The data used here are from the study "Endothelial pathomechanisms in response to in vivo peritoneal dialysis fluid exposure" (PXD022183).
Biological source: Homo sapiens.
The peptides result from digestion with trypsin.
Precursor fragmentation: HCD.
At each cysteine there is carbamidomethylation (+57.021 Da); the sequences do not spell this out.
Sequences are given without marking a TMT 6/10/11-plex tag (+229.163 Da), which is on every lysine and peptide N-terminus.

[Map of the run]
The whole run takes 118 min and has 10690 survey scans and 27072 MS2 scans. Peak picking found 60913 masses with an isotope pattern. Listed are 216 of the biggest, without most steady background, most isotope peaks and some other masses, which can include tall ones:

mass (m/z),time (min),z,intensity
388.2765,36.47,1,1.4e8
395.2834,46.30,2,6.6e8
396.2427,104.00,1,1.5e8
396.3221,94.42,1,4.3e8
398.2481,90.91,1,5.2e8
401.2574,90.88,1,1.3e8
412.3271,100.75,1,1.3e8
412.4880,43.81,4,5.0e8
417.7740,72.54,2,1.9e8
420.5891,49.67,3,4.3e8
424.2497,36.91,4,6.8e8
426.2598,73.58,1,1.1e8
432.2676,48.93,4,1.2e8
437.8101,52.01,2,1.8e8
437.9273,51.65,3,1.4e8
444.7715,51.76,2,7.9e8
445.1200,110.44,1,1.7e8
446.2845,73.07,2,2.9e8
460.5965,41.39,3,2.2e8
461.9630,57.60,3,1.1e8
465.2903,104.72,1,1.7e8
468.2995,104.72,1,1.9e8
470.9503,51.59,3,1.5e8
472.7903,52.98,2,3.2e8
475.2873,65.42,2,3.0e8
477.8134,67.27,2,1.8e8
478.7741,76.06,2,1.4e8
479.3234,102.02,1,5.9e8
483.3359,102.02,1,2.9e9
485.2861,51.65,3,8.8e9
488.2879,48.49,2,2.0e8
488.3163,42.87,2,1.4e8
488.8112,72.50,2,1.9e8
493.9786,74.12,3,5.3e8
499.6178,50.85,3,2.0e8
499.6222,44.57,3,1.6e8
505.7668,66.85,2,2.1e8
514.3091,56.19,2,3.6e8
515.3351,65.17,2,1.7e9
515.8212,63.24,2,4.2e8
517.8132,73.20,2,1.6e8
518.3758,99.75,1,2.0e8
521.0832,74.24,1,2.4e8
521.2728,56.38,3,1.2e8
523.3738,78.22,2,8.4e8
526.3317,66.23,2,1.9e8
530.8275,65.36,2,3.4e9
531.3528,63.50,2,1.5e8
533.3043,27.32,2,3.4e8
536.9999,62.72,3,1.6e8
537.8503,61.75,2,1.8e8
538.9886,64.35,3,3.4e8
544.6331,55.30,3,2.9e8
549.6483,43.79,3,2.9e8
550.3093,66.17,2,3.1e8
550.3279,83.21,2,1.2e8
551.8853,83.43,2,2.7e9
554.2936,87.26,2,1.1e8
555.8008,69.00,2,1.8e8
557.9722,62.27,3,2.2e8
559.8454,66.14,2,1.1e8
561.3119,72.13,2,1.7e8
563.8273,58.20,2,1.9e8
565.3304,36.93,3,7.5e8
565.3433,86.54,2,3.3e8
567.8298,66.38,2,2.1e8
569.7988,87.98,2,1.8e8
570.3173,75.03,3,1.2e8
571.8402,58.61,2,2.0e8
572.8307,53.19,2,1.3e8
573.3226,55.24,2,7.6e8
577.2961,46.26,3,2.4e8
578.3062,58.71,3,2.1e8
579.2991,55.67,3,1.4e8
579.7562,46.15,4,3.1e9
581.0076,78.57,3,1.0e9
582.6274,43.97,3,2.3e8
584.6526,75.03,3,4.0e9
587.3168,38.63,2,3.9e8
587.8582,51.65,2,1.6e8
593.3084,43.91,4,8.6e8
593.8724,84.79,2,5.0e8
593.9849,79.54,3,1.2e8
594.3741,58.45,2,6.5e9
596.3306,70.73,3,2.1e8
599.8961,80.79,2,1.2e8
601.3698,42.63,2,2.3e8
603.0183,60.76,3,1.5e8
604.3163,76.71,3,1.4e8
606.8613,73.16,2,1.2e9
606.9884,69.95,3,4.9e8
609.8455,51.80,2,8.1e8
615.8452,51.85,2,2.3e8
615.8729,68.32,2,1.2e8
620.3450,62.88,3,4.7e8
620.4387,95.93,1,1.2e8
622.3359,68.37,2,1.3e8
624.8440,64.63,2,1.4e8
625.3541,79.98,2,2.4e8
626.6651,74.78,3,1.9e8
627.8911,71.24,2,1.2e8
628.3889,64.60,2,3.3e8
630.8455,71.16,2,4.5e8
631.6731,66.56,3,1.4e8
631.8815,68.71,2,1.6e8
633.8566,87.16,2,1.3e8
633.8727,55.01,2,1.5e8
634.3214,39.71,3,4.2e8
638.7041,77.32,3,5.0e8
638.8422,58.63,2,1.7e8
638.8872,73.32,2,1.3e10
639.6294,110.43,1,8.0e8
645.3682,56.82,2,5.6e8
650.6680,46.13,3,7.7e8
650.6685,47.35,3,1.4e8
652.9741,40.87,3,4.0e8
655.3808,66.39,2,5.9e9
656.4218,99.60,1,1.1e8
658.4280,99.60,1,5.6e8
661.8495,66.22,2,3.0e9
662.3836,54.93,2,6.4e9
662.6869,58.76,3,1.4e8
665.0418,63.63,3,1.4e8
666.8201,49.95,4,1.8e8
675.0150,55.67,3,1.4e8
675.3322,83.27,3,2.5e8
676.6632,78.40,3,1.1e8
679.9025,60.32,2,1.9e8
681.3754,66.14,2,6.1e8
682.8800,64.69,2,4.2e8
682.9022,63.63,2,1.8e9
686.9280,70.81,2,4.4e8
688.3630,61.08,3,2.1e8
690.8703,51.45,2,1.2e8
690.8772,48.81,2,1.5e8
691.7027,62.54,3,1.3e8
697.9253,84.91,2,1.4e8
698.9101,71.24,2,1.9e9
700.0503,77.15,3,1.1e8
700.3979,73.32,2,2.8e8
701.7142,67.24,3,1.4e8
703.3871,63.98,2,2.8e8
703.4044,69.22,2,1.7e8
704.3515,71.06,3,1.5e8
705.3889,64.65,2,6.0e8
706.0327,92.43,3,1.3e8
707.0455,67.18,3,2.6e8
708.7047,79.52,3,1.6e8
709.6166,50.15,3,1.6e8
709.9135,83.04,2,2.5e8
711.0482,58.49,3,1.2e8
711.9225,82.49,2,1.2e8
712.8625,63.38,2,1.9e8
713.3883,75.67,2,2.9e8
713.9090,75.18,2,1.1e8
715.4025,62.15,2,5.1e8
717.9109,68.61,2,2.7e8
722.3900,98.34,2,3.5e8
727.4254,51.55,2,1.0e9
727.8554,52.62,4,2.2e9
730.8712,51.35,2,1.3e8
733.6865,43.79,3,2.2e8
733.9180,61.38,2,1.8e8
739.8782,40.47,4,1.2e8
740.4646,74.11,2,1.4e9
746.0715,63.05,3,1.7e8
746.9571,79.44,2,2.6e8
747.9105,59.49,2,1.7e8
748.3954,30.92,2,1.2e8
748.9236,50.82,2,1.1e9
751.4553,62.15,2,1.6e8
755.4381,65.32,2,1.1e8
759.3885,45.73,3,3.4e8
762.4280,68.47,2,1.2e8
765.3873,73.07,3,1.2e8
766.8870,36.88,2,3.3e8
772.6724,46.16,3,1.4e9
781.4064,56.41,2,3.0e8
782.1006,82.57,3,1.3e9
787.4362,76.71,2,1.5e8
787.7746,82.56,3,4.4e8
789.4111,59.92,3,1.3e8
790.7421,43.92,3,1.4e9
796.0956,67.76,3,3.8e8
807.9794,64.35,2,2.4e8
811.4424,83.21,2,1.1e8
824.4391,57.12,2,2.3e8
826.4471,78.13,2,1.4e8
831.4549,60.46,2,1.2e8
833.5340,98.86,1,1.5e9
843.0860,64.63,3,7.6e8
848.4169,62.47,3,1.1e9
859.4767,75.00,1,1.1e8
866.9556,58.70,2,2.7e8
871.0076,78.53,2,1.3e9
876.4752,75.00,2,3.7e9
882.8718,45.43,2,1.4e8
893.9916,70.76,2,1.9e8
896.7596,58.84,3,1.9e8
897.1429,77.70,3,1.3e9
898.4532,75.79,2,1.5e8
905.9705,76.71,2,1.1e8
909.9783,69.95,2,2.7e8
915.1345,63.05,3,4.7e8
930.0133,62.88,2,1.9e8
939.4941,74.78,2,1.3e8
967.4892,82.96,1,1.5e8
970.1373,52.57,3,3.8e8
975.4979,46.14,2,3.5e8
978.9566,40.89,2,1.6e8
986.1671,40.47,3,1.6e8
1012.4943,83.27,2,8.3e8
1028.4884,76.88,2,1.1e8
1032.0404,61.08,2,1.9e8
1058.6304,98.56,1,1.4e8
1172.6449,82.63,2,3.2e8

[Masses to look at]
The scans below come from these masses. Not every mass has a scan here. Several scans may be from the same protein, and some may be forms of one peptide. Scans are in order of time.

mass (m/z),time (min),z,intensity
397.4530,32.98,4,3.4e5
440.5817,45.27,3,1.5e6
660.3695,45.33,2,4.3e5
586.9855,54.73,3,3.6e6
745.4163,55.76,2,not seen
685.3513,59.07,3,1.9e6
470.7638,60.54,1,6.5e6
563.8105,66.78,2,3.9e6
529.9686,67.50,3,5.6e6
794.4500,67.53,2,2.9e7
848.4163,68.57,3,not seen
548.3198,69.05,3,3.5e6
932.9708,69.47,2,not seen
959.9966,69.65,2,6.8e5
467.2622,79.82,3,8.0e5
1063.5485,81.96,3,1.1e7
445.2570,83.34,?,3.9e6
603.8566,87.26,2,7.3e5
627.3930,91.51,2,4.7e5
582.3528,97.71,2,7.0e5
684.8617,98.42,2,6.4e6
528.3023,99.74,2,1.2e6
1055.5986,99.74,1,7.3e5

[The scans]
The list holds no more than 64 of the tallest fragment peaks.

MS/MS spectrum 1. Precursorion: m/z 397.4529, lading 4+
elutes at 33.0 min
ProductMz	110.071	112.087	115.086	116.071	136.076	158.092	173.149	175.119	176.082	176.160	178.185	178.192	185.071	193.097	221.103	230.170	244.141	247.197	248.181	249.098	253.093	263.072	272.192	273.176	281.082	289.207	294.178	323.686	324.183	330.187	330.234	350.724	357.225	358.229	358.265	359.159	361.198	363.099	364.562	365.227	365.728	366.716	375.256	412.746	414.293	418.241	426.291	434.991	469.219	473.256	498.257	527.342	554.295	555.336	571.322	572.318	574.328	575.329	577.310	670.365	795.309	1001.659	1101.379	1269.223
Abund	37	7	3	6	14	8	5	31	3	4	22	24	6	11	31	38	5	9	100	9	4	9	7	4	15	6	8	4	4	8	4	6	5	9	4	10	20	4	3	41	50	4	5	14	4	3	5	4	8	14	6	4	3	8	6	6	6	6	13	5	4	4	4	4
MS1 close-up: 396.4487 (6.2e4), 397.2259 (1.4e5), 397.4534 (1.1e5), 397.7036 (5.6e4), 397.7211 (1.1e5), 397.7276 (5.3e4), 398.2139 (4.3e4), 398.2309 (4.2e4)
Peptide matches: unassigned

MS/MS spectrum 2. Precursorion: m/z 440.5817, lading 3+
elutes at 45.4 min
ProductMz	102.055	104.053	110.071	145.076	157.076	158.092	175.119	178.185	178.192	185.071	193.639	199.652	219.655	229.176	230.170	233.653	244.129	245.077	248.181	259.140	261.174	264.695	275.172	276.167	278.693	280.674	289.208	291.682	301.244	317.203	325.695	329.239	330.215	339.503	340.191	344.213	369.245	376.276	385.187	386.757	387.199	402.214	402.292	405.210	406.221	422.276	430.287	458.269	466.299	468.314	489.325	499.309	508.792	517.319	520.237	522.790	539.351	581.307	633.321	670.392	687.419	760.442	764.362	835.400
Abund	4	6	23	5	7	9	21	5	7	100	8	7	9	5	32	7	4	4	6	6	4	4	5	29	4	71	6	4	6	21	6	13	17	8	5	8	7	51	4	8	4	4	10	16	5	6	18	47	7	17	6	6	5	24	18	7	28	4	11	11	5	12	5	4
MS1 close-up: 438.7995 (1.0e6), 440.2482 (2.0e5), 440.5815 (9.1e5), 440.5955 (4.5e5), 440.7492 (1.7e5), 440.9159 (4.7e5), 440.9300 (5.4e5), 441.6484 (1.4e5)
Peptide matches:
1) RVAMIDETR (99%)
Fragment assignments: 458.269 b6²⁺ | 230.170 tag ion | 276.167 y2 | 539.351 b3-NH3 | 175.119 y1 | 520.237 y4 | 468.314 b2-NH3 | 405.210 y3 | 633.321 y5 | 670.392 b4-NH3 | 158.092 y1-NH3 | 344.213 b4²⁺ | 193.639 b1²⁺ | 522.790 b7²⁺ | 104.053 immonium M | 259.140 y2-NH3 | 764.362 y6 | 687.419 b4 | 835.400 y7 | 387.199 y3-H2O | 278.693 b3²⁺ | 102.055 immonium E

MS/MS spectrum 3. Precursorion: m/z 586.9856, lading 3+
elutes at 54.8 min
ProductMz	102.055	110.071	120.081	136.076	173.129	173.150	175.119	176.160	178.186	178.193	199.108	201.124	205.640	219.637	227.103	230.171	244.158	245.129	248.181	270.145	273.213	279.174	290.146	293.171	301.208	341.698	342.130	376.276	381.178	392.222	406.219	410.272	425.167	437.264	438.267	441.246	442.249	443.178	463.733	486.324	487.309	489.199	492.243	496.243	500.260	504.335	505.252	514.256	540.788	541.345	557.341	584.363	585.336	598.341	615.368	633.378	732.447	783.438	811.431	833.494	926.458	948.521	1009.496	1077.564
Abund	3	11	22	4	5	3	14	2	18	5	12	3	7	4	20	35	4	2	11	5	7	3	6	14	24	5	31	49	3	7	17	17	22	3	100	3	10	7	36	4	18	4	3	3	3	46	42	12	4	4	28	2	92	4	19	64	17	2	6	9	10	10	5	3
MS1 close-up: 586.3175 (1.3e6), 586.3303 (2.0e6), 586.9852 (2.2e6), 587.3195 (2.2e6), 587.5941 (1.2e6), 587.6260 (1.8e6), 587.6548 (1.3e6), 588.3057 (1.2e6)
Peptide matches:
1) AHFPEDTVEQK (99%)
Fragment assignments: 438.267 b2 | 585.336 b3 | 633.378 y3 | 376.276 y1 | 504.335 y2 | 505.252 b7-H2O²⁺ | 463.733 b6²⁺ | 230.171 tag ion | 342.130 internal-PED | 557.341 a3 | 301.208 b1 | 120.081 immonium F | 227.103 internal-PE | 615.368 y3-H2O | 487.309 y2-NH3 | 406.219 b5²⁺ | 410.272 a2 | 732.447 y4 | 293.171 b3²⁺ | 199.108 internal-PE-CO | 514.256 b7²⁺ | 110.071 immonium H | 926.458 b6 | 948.521 y6 | 833.494 y5 | 273.213 a1 | 443.178 internal-PEDT | 811.431 b5 | 1009.496 b7-H2O | 341.698 b4²⁺ | 173.129 internal-TV-CO | 486.324 y2-H2O | 219.637 b2²⁺ | 244.158 y2-NH3²⁺ | 489.199 internal-FPED | 1077.564 y7 | 102.055 immonium E | 201.124 internal-TV | 783.438 a5 | 245.129 internal-FP

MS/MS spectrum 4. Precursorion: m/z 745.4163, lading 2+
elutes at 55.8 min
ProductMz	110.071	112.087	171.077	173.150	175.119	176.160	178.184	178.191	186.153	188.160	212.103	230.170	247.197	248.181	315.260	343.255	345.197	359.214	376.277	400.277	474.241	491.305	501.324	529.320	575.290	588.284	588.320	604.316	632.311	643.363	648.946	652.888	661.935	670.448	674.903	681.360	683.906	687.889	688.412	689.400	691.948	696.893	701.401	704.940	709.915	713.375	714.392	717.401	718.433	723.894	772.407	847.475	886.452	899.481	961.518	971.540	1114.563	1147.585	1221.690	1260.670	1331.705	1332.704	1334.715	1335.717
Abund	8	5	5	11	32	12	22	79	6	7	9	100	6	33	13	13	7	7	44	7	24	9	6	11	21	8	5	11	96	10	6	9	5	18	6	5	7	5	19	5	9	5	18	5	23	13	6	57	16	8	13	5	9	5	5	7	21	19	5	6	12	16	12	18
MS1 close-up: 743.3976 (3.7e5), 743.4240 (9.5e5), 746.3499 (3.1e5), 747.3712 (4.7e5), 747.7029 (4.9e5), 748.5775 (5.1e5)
Peptide matches:
1) IGENEGGIDK (99%)
Fragment assignments: 230.170 tag ion | 376.277 y1 | 1114.563 b9 | 1147.585 y9 | 701.401 y5-NH3 | 718.433 y5 | 315.260 a1 | 343.255 b1 | 772.407 b5 | 529.320 b3 | 643.363 b4 | 491.305 y2 | 886.452 b7 | 400.277 b2 | 501.324 a3 | 847.475 y6 | 961.518 y7

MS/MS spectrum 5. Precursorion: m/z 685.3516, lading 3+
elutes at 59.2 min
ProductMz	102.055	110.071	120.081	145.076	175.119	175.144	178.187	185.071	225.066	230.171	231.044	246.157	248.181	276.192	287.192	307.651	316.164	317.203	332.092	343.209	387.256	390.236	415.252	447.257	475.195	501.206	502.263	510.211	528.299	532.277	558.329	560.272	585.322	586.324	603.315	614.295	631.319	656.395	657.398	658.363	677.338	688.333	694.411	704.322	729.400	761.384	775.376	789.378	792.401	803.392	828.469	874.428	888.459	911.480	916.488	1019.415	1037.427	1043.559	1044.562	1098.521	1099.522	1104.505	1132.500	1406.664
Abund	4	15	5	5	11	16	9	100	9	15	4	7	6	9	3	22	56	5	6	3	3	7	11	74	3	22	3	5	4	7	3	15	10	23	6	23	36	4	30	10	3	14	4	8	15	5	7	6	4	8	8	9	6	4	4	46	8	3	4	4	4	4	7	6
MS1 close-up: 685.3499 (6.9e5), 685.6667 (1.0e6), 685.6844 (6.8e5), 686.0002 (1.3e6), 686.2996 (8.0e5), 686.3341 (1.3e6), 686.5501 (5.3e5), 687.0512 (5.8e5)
Peptide matches:
1) GIEQ(deam)AVQSHAVAEEEAR (85%)
Fragment assignments: 230.171 tag ion | 110.071 immonium H | 729.400 b5 | 175.119 y1 | 658.363 b4 | 874.428 y8 | 803.392 y7 | 828.469 b6 | 704.322 y6 | 246.157 y2 | 1099.522 y10 13C | 1098.521 y10 | 1044.562 b8 13C | 102.055 immonium E | 1043.559 b8 | 287.192 b1

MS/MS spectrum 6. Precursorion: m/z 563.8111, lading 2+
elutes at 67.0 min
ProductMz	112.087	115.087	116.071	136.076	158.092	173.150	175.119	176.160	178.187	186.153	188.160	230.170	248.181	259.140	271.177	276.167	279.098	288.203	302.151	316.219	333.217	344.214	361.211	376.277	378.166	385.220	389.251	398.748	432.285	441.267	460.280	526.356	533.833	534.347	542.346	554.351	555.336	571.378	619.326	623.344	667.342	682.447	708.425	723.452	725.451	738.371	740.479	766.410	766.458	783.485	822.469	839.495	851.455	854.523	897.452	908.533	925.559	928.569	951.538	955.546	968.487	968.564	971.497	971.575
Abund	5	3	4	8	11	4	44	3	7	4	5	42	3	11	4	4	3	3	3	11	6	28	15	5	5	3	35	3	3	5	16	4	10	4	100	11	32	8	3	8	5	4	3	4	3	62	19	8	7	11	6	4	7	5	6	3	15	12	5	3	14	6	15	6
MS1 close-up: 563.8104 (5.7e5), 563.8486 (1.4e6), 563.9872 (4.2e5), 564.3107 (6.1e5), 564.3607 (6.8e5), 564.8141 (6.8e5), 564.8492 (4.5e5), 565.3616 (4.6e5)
Peptide matches:
1) MVYDITR (99%)
Fragment assignments: 738.371 b4 | 175.119 y1 | 230.170 tag ion | 389.251 y3 | 460.280 b2 | 361.211 b1 | 259.140 y2-NH3 | 158.092 y1-NH3 | 623.344 b3 | 766.410 y6 | 136.076 immonium Y | 851.455 b5 | 333.217 a1 | 378.166 internal-VYD | 667.342 y5 | 112.087 immonium R-NH3 | 276.167 y2 | 432.285 a2

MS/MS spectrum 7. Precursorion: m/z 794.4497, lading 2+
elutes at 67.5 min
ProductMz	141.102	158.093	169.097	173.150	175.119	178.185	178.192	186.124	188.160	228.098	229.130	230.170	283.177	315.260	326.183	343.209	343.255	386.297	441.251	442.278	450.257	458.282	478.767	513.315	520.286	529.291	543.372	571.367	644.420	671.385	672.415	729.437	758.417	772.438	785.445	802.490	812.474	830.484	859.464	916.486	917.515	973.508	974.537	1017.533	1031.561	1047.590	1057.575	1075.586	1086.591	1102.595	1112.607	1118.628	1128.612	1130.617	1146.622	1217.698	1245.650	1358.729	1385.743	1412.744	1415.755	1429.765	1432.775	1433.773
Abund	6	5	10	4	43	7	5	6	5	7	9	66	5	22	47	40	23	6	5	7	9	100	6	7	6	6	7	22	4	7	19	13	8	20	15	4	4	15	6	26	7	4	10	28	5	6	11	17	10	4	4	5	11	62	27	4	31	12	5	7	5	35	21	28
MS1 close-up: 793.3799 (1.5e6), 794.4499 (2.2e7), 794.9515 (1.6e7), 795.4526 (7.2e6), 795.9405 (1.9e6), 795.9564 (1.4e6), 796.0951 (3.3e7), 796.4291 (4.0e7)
Peptide matches:
1) LDLTGTSGTAVPAR (99%)
Fragment assignments: 458.282 b2 | 230.170 tag ion | 1130.617 y12 | 326.183 y3-NH3 | 175.119 y1 | 343.209 y3 | 1245.650 y13 | 1017.533 y11 | 1146.622 b10 | 916.486 y10 | 343.255 b1 | 315.260 a1 | 571.367 b3 | 672.415 b4 | 1075.586 b9 | 830.484 b6 | 785.445 prec-H2O²⁺ | 729.437 b5 | 1057.575 b9-H2O | 1128.612 b10-H2O | 169.097 internal-PA | 974.537 b8 | 229.130 y2-NH3 | 758.417 y8 | 671.385 y7 | 442.278 y4 | 917.515 b7 | 543.372 a3 | 513.315 y5 | 859.464 y9 | 1047.590 a9 | 141.102 internal-PA-CO | 1118.628 a10 | 158.093 y1-NH3 | 812.474 b6-H2O | 644.420 a4 | 1112.607 y12-H2O | 802.490 a6

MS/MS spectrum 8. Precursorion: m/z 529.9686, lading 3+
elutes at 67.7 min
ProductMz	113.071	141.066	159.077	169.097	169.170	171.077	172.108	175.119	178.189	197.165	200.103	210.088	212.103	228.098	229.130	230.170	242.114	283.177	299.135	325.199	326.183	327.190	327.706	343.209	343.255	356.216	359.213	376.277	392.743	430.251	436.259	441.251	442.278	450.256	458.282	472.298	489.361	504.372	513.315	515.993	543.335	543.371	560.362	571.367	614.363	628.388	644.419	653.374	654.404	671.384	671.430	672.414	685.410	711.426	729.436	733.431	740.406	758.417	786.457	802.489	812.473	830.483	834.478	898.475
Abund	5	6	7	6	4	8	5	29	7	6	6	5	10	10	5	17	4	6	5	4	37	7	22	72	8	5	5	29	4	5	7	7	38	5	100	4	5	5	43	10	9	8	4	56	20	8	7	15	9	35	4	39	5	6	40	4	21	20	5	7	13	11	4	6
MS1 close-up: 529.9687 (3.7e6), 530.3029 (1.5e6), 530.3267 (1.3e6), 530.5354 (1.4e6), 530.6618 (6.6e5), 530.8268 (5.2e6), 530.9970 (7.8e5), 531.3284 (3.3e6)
Same neutral mass as scan 7, in a different charge state and at about the same time. Recurring here: that scan's b5, b6, y1, y3, y4, y5, y7 and y8.
Peptide matches:
1) LDLTGTSGTAVPAR (99%)
Fragment assignments: 458.282 b2 | 343.209 y3 | 571.367 b3 | 513.315 y5 | 729.436 b5 | 672.414 b4 | 442.278 y4 | 326.183 y3-NH3 | 671.384 y7 | 175.119 y1 | 740.406 y8-H2O | 614.363 y6 | 758.417 y8 | 230.170 tag ion | 653.374 y7-H2O | 812.473 b6-H2O | 830.483 b6 | 654.404 b4-H2O | 343.255 b1 | 543.371 a3 | 159.077 internal-TG | 327.190 y7-H2O²⁺ | 802.489 a6 | 644.419 a4 | 169.097 internal-PA | 898.475 y10-H2O | 141.066 internal-TG-H2O | 711.426 b5-H2O | 172.108 y3²⁺ | 229.130 y2-NH3 | 325.199 y3-H2O

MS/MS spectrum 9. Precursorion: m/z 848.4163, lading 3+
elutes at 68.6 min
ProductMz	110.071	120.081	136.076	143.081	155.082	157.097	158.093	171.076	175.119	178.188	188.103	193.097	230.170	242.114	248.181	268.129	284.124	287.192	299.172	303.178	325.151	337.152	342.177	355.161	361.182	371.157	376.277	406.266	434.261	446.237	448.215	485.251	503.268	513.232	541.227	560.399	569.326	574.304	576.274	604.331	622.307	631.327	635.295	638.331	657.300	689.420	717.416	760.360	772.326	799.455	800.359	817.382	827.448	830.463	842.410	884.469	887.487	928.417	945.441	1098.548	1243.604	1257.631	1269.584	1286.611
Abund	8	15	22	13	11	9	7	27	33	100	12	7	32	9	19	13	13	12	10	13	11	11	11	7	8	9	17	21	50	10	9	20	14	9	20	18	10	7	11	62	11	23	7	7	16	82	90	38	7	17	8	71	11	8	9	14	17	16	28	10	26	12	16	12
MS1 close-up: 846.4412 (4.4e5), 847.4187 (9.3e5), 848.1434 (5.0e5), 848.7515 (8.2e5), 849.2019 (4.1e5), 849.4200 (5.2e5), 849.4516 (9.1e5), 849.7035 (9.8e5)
Peptide matches: no peptide assigned

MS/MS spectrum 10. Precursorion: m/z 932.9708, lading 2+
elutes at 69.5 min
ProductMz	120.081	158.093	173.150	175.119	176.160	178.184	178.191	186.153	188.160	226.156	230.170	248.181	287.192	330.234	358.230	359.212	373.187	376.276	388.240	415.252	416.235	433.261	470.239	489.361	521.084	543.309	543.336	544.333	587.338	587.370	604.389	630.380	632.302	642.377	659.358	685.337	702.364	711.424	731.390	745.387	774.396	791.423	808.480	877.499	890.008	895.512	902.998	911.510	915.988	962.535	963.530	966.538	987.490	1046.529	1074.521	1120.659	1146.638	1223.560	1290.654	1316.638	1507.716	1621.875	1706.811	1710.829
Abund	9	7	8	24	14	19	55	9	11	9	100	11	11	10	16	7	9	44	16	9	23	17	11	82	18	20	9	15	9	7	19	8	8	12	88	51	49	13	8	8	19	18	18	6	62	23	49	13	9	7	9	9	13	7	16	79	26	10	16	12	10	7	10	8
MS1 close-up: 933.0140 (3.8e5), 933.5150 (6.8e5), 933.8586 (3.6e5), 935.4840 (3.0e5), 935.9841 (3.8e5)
Peptide matches:
1) QGQVCGQSPPFQFR (90%)
Fragment assignments: 230.170 tag ion | 175.119 y1 | 543.309 b3 | 774.396 y6-NH3 | 791.423 y6 | 358.230 b1 | 1074.521 b8 | 987.490 b7 | 642.377 b4 | 330.234 a1 | 1223.560 y10 | 1507.716 y13 | 415.252 b2 | 120.081 immonium F | 158.093 y1-NH3 | 1046.529 a8

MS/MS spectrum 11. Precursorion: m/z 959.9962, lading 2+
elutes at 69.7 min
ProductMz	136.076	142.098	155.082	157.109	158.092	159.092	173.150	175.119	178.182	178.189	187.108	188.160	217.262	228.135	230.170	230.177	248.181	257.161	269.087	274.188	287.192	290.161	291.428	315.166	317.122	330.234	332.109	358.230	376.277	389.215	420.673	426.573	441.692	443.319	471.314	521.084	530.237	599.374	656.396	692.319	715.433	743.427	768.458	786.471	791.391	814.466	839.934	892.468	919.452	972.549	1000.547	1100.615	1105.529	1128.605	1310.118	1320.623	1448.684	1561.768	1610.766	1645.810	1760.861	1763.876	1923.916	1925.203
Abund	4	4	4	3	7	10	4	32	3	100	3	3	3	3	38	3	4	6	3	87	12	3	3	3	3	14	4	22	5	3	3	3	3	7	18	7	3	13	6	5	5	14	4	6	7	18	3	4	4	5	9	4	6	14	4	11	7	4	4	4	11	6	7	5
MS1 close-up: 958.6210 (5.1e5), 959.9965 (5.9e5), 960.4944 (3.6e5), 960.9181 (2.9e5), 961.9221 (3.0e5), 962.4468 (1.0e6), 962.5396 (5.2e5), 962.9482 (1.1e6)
Peptide matches:
1) GALQGSAWQVSSEDVR (99%)
Fragment assignments: 274.188 y2 | 230.170 tag ion | 175.119 y1 | 358.230 b2 | 814.466 b7 | 471.314 b3 | 743.427 b6 | 1128.605 b9 | 330.234 a2 | 599.374 b4 | 287.192 b1 | 1320.623 y12 | 159.092 immonium W | 1000.547 b8 | 158.092 y1-NH3 | 791.391 y7 | 443.319 a3 | 1448.684 y13 | 1105.529 y9 | 786.471 a7 | 257.161 y2-NH3 | 656.396 b5 | 972.549 a8 | 715.433 a6 | 692.319 y6 | 1645.810 b14 | 1100.615 a9 | 332.109 internal-SED | 919.452 y8 | 1561.768 y14 | 389.215 y3 | 228.135 internal-QV | 315.166 internal-QVS | 157.109 y1-H2O | 187.108 internal-VS

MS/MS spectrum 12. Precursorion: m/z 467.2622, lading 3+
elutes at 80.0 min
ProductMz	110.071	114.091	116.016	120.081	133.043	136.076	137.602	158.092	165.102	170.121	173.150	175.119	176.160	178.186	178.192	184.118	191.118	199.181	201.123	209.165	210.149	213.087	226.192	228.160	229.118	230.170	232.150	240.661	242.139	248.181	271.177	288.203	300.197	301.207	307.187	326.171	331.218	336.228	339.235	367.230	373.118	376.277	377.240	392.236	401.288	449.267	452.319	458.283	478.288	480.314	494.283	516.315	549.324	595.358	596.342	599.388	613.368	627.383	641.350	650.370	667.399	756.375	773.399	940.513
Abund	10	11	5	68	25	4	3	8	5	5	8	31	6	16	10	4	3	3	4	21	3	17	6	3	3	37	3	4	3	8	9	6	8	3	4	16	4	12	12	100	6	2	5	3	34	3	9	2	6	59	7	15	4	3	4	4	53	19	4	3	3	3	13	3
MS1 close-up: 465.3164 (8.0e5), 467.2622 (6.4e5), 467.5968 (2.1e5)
Peptide matches:
1) HLFCPDLLR (99%)
Fragment assignments: 367.230 b1 | 120.081 immonium F | 480.314 b2 | 613.368 y5 | 230.170 tag ion | 401.288 y3 | 175.119 y1 | 133.043 immonium C(cam) | 627.383 b3 | 213.087 internal-PD | 326.171 internal-PDL | 516.315 y4 | 773.399 y6 | 339.235 a1 | 110.071 immonium H | 452.319 a2 | 271.177 y2-NH3 | 158.092 y1-NH3 | 288.203 y2 | 373.118 internal-CPD | 201.123 internal-DL-CO | 599.388 a3 | 184.118 b1²⁺ | 307.187 y5²⁺ | 240.661 b2²⁺ | 596.342 y5-NH3 | 595.358 y5-H2O | 229.118 internal-DL | 756.375 y6-NH3

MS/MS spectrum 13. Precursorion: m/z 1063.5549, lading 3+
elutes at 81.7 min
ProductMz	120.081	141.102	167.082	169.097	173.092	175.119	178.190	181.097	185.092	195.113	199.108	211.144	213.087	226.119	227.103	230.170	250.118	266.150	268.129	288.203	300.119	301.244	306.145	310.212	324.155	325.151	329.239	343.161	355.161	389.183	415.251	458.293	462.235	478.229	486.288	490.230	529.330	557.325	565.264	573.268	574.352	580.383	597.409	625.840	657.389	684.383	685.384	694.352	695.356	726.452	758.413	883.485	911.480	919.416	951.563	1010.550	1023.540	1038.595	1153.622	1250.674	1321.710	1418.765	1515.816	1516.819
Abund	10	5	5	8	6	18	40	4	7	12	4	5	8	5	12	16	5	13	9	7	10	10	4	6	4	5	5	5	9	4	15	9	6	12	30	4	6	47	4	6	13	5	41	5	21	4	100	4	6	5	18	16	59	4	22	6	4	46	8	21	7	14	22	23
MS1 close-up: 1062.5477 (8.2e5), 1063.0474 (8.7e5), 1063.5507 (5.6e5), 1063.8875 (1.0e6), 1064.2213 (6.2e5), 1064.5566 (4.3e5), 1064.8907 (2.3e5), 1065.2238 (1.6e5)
Peptide matches:
1) GQAAQPEPSTGFTATPPAPDSPQEPLVLR (99%)
Fragment assignments: 685.384 b5 | 911.480 b7 | 557.325 b4 | 1038.595 y9 | 597.409 y5 | 486.288 b3 | 1516.819 y14 13C | 951.563 y8 | 1515.816 y14 | 1250.674 y11 | 657.389 a5 | 758.413 y14²⁺ | 175.119 y1 | 230.170 tag ion | 883.485 a7 | 415.251 b2 | 1418.765 y13 | 266.150 internal-PPA | 227.103 internal-PE | 195.113 internal-PP | 478.229 internal-PPAPD | 300.119 internal-PDS | 120.081 immonium F | 458.293 a3 | 355.161 internal-QPE | 213.087 internal-PD | 1153.622 y10 | 169.097 internal-PA | 185.092 internal-PS | 1321.710 y12 | 288.203 y2 | 173.092 internal-TA | 310.212 internal-PLV | 529.330 a4 | 141.102 internal-PA-CO | 625.840 y11²⁺ | 343.161 internal-PSTG | 211.144 internal-PL | 726.452 y6 | 580.383 y5-NH3 | 226.119 internal-QP | 167.082 internal-PS-H2O | 565.264 internal-PPAPDS | 324.155 internal-PEP | 306.145 internal-TGF | 490.230 internal-PSTGF | 181.097 internal-TP-H2O | 199.108 internal-TP

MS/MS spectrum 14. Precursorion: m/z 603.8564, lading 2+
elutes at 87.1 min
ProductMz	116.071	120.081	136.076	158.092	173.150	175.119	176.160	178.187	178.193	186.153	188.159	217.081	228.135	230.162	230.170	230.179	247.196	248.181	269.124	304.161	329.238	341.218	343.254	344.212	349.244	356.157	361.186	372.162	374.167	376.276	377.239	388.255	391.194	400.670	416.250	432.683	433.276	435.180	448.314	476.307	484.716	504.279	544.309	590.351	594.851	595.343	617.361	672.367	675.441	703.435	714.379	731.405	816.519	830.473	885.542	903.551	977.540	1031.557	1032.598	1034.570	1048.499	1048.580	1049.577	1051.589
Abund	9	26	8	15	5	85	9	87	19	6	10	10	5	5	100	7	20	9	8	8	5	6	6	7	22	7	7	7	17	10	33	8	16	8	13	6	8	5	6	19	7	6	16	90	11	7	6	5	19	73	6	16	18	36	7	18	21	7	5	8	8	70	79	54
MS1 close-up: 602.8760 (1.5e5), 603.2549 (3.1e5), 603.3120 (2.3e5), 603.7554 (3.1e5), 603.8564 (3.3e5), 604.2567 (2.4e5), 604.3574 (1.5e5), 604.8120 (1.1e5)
Peptide matches:
1) FVNLISER (99%)
Fragment assignments: 230.170 tag ion | 590.351 b3 | 175.119 y1 | 703.435 b4 | 830.473 y7 | 377.239 b1 | 120.081 immonium F | 349.244 a1 | 675.441 a4 | 476.307 b2 | 903.551 b6 | 816.519 b5 | 374.167 y3-NH3 | 731.405 y6 | 391.194 y3 | 158.092 y1-NH3 | 594.851 prec-H2O²⁺ | 217.081 internal-SE | 304.161 y2 | 885.542 b6-H2O | 595.343 prec-NH3²⁺ | 714.379 y6-NH3 | 448.314 a2 | 341.218 internal-NLI | 617.361 y5 | 504.279 y4 | 228.135 internal-NL | 1032.598 b7

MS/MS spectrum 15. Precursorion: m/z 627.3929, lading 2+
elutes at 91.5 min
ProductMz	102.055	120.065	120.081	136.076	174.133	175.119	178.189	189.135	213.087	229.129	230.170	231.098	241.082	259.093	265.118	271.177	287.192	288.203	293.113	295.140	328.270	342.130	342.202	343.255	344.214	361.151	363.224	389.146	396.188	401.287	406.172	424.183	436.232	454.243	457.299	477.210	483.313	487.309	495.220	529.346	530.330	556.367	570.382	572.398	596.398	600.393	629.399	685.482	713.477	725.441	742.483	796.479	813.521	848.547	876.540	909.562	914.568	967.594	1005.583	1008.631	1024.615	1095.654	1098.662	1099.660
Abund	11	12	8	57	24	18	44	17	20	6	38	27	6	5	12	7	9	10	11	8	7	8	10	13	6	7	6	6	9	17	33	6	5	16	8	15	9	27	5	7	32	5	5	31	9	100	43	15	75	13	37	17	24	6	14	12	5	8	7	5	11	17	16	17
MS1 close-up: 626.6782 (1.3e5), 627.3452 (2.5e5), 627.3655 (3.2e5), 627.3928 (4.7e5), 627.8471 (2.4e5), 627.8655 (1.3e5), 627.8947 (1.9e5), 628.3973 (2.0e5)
Peptide matches:
1) GPVLEALVAR (90%)
Fragment assignments: 230.170 tag ion | 175.119 y1 | 796.479 b6 | 725.441 b5 | 909.562 b7 | 102.055 immonium E | 483.313 b3 | 596.398 b4 | 287.192 b1 | 967.594 y9 | 529.346 y5 | 229.129 y2-NH3 | 1008.631 b8

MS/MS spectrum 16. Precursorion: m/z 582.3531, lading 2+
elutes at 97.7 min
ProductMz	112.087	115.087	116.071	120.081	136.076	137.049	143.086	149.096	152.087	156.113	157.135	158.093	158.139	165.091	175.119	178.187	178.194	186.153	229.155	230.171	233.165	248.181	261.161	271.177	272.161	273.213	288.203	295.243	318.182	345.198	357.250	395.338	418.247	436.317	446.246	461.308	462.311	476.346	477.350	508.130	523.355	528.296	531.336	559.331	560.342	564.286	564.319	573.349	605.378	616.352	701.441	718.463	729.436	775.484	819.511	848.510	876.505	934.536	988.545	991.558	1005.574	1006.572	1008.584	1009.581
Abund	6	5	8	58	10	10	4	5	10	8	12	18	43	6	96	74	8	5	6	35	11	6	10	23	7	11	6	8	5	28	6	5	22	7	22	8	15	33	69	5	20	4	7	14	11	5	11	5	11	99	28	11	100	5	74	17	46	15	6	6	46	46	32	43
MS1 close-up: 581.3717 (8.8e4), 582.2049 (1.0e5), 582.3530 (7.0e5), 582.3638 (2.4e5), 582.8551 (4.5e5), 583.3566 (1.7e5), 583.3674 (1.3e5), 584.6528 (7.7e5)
Peptide matches:
1) DTLGLFLR (99%)
Fragment assignments: 729.436 b5 | 616.352 b4 | 175.119 y1 | 819.511 y7 | 120.081 immonium F | 876.505 b6 | 230.171 tag ion | 345.198 b1 | 701.441 y6-NH3 | 271.177 y2-NH3 | 418.247 a2 | 446.246 b2 | 158.093 y1-NH3 | 848.510 a6 | 559.331 b3 | 718.463 y6 | 233.165 internal-LF-CO | 605.378 y5 | 261.161 internal-LF | 531.336 a3 | 272.161 internal-TLG | 288.203 y2 | 112.087 immonium R-NH3 | 318.182 internal-GLF | 573.349 prec-H2O²⁺

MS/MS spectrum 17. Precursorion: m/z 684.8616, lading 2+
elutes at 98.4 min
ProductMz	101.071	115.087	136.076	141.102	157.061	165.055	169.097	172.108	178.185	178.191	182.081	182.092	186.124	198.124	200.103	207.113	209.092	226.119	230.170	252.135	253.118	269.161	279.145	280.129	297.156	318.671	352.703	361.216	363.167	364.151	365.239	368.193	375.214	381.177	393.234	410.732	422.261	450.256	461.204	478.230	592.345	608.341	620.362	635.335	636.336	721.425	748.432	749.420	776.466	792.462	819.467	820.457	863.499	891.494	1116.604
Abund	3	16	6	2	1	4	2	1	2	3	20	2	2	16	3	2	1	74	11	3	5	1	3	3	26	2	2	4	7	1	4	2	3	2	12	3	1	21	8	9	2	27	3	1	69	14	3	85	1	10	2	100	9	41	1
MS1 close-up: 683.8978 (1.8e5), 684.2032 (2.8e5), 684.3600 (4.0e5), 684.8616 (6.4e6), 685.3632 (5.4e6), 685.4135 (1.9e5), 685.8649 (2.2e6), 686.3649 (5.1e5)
Peptide matches:
1) YGWLAAPQAY (99%)
Fragment assignments: 820.457 b5 | 749.420 b4 | 226.119 internal-PQ | 636.336 b3 | 891.494 b6 | 608.341 a3 | 297.156 internal-APQ | 450.256 b2 | 182.081 y1 | 198.124 internal-PQ-CO | 721.425 a4 | 393.234 b1 | 230.170 tag ion | 792.462 a5 | 478.230 y4 | 863.499 a6 | 461.204 y4-NH3 | 363.167 y3-H2O | 136.076 immonium Y | 253.118 y2 | 365.239 a1 | 200.103 internal-QA | 101.071 immonium Q | 368.193 internal-AAPQ | 381.177 y3 | 169.097 internal-AP | 141.102 internal-AP-CO | 1116.604 b8 | 422.261 a2 | 364.151 y3-NH3 | 172.108 internal-QA-CO

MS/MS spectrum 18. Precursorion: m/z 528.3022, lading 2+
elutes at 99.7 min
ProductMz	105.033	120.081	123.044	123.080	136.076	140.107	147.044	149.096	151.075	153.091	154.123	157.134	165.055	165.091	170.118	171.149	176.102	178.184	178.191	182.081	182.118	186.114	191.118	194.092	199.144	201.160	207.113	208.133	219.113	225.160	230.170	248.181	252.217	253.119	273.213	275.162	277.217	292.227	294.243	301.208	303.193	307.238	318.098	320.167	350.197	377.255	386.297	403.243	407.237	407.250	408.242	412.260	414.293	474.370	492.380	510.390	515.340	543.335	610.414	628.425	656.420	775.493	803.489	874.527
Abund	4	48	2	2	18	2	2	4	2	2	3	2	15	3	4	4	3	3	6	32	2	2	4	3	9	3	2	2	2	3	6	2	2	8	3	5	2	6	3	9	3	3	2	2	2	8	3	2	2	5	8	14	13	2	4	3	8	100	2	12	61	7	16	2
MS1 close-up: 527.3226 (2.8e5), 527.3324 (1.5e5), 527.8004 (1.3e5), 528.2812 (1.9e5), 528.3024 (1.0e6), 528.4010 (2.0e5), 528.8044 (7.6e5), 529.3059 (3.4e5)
Peptide matches:
1) ALEIFAY (98%)
Fragment assignments: 543.335 b3 | 656.420 b4 | 120.081 immonium F | 182.081 y1 | 136.076 immonium Y | 803.489 b5 | 414.293 b2 | 628.425 a4 | 301.208 b1 | 253.119 y2 | 515.340 a3 | 775.493 a5 | 230.170 tag ion | 191.118 internal-FA-CO | 273.213 a1 | 386.297 a2 | 219.113 internal-FA | 874.527 b6

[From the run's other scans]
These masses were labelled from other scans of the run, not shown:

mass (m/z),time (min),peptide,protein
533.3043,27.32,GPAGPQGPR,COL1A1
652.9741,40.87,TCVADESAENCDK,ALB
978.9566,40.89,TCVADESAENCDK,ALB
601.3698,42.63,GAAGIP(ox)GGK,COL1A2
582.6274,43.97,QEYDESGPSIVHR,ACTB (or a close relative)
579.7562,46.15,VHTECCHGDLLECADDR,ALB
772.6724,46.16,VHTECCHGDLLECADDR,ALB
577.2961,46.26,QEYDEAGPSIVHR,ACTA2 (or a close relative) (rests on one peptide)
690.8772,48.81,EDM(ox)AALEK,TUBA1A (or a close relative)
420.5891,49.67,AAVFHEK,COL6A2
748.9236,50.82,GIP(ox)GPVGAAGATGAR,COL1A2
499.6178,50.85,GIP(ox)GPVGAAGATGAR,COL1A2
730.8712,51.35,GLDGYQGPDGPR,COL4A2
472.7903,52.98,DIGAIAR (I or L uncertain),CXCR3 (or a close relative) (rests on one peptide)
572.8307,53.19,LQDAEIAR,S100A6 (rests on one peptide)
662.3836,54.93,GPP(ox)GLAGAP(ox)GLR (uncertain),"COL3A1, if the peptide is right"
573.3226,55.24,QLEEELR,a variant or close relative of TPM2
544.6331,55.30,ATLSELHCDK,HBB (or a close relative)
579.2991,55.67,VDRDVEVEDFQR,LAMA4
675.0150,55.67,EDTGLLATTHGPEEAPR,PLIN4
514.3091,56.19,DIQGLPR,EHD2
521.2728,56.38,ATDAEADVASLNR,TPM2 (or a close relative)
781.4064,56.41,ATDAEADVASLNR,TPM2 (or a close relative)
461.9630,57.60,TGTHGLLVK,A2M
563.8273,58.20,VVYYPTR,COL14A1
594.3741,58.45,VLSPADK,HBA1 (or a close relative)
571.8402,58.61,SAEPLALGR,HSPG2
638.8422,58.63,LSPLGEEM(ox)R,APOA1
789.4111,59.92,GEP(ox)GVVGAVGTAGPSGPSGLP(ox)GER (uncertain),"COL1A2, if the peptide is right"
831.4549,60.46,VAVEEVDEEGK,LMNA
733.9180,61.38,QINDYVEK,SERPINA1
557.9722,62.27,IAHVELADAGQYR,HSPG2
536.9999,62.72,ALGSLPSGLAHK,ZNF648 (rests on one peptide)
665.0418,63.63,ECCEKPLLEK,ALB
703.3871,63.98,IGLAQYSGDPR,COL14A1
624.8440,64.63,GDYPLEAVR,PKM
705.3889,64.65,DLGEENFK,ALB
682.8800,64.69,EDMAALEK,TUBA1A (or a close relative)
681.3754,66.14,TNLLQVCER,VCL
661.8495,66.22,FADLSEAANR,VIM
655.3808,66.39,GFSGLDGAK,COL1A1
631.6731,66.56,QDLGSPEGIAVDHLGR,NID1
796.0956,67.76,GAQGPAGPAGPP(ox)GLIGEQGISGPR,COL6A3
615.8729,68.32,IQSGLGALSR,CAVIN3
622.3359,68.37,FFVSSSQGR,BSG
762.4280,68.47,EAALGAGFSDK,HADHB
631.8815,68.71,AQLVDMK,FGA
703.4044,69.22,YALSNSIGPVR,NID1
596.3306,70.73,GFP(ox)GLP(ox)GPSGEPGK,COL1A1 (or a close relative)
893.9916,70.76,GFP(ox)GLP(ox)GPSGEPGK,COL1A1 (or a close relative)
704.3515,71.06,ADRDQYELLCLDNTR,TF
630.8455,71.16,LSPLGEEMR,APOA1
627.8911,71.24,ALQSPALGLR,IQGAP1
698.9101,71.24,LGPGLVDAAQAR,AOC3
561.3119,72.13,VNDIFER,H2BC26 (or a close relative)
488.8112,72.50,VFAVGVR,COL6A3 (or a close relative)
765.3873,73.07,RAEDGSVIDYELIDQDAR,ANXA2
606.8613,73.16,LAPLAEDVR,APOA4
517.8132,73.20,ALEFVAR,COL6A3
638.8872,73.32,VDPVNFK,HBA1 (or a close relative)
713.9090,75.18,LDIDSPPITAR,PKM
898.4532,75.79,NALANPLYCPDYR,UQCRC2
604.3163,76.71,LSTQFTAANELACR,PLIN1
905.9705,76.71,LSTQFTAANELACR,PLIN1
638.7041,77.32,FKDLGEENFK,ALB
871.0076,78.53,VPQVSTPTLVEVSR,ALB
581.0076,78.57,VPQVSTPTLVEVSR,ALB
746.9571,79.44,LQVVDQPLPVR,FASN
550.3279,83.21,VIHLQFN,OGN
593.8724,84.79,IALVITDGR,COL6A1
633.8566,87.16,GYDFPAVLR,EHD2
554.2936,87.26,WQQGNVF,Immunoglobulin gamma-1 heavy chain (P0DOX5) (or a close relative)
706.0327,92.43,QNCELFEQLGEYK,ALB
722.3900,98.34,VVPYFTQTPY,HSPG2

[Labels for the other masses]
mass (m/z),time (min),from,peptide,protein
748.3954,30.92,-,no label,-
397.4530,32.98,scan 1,no label,-
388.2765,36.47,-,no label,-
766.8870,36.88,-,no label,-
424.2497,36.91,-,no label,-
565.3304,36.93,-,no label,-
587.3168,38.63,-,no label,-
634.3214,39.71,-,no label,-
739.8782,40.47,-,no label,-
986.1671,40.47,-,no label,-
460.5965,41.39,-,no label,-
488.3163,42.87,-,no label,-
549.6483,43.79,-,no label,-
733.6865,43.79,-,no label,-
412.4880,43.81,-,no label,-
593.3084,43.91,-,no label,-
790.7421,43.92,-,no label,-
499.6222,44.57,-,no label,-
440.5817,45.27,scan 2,RVAMIDETR,IMMT
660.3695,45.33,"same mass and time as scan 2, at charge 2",RVAMIDETR,IMMT
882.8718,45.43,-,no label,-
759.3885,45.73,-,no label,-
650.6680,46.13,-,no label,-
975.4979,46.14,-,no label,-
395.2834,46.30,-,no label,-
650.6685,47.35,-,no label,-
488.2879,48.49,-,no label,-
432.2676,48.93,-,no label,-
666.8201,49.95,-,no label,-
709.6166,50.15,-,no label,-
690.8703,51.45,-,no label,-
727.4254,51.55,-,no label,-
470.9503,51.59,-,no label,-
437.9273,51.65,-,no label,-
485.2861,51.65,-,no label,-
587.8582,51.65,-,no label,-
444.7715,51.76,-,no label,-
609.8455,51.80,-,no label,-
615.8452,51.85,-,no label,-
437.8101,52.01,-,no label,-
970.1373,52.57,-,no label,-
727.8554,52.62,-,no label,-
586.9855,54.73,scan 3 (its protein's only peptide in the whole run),AHFPEDTVEQK,ACSF2 (rests on one peptide)
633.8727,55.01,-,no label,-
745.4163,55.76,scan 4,IGENEGGIDK,GBE1
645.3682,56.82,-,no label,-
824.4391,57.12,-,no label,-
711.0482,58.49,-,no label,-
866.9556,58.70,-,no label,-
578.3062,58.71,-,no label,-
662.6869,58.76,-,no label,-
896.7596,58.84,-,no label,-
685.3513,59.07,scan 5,GIEQ(deam)AVQSHAVAEEEAR,IMMT
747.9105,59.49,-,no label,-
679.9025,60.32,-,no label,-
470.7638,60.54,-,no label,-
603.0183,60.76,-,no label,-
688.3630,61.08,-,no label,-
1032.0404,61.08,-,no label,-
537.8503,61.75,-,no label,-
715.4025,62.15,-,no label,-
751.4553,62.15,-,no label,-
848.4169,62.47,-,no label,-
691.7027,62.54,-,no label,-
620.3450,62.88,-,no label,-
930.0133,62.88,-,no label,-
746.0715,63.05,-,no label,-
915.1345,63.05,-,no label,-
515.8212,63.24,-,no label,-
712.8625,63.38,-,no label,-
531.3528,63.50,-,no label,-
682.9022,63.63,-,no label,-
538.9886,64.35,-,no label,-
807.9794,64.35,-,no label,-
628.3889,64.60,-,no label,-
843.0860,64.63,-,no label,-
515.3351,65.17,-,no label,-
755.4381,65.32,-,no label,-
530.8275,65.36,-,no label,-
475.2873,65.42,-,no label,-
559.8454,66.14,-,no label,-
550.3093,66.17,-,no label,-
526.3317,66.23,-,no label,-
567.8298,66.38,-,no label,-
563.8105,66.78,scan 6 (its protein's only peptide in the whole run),MVYDITR,RAB14 (rests on one peptide)
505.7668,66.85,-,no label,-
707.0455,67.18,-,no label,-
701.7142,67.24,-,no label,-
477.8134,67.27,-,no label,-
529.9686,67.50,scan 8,LDLTGTSGTAVPAR,HSPA12A
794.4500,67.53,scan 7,LDLTGTSGTAVPAR,HSPA12A
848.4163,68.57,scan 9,no label,-
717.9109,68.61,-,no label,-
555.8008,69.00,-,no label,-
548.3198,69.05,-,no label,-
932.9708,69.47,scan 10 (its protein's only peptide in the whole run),QGQVCGQSPPFQFR,CALCOCO1 (rests on one peptide)
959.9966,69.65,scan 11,GALQGSAWQVSSEDVR,LAS1L
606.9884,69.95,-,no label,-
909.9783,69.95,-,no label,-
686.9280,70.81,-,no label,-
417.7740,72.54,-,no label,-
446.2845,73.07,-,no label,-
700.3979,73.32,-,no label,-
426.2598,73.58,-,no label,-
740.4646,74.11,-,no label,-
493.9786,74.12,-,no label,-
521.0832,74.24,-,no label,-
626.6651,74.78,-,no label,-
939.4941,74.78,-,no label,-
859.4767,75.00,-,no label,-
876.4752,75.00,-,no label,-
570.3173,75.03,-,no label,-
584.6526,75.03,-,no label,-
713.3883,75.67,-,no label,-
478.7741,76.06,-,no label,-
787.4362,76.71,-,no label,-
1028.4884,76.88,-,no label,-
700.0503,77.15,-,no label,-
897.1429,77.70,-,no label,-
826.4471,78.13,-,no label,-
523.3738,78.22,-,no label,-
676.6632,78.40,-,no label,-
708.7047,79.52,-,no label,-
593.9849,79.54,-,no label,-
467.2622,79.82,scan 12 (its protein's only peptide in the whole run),HLFCPDLLR,DECR2 (rests on one peptide)
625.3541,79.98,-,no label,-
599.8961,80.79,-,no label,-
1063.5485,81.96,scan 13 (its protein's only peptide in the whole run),GQAAQPEPSTGFTATPPAPDSPQEPLVLR,TMUB1 (rests on one peptide)
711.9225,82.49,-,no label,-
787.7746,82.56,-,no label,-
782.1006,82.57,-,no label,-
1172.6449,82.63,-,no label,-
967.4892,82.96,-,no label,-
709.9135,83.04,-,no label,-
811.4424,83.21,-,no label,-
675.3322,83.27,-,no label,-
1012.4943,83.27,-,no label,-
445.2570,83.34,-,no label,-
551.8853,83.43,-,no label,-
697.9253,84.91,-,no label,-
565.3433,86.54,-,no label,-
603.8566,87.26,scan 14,FVNLISER,LAS1L
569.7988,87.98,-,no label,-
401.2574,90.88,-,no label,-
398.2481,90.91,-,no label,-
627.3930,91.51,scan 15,GPVLEALVAR,SNRNP200
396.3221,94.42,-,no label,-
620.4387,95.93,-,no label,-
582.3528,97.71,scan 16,DTLGLFLR,SNRNP200
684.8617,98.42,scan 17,YGWLAAPQAY,GBE1
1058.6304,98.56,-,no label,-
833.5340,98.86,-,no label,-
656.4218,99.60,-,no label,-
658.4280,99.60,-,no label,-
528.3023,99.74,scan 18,ALEIFAY,HSPA12A
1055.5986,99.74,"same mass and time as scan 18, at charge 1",ALEIFAY,HSPA12A
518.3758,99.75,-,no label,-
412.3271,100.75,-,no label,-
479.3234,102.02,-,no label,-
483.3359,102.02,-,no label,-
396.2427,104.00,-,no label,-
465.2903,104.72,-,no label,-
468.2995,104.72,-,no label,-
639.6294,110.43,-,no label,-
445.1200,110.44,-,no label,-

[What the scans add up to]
- Scans 2 and 5: 2 peptides of MICOS complex subunit MIC60 (IMMT, Q16891). These scans cover residues 548-564 and 644-652 of its 758 residues.
- Scans 4 and 17: 2 peptides of 1,4-alpha-glucan-branching enzyme (GBE1, Q04446). These scans cover residues 59-68 and 594-603 of its 702 residues.
- Scans 7, 8 and 18: 2 peptides of Heat shock 70 kDa protein 12A (HSPA12A, O43301). These scans cover residues 165-171 and 626-639 of its 675 residues.
- Scans 11 and 14: 2 peptides of Ribosomal biogenesis protein LAS1L (LAS1L, Q9Y4W2). These scans cover residues 122-129 and 631-646 of its 734 residues.
- Scans 15 and 16: 2 peptides of U5 small nuclear ribonucleoprotein 200 kDa helicase (SNRNP200, O75643). These scans cover residues 625-634 and 746-753 of its 2136 residues.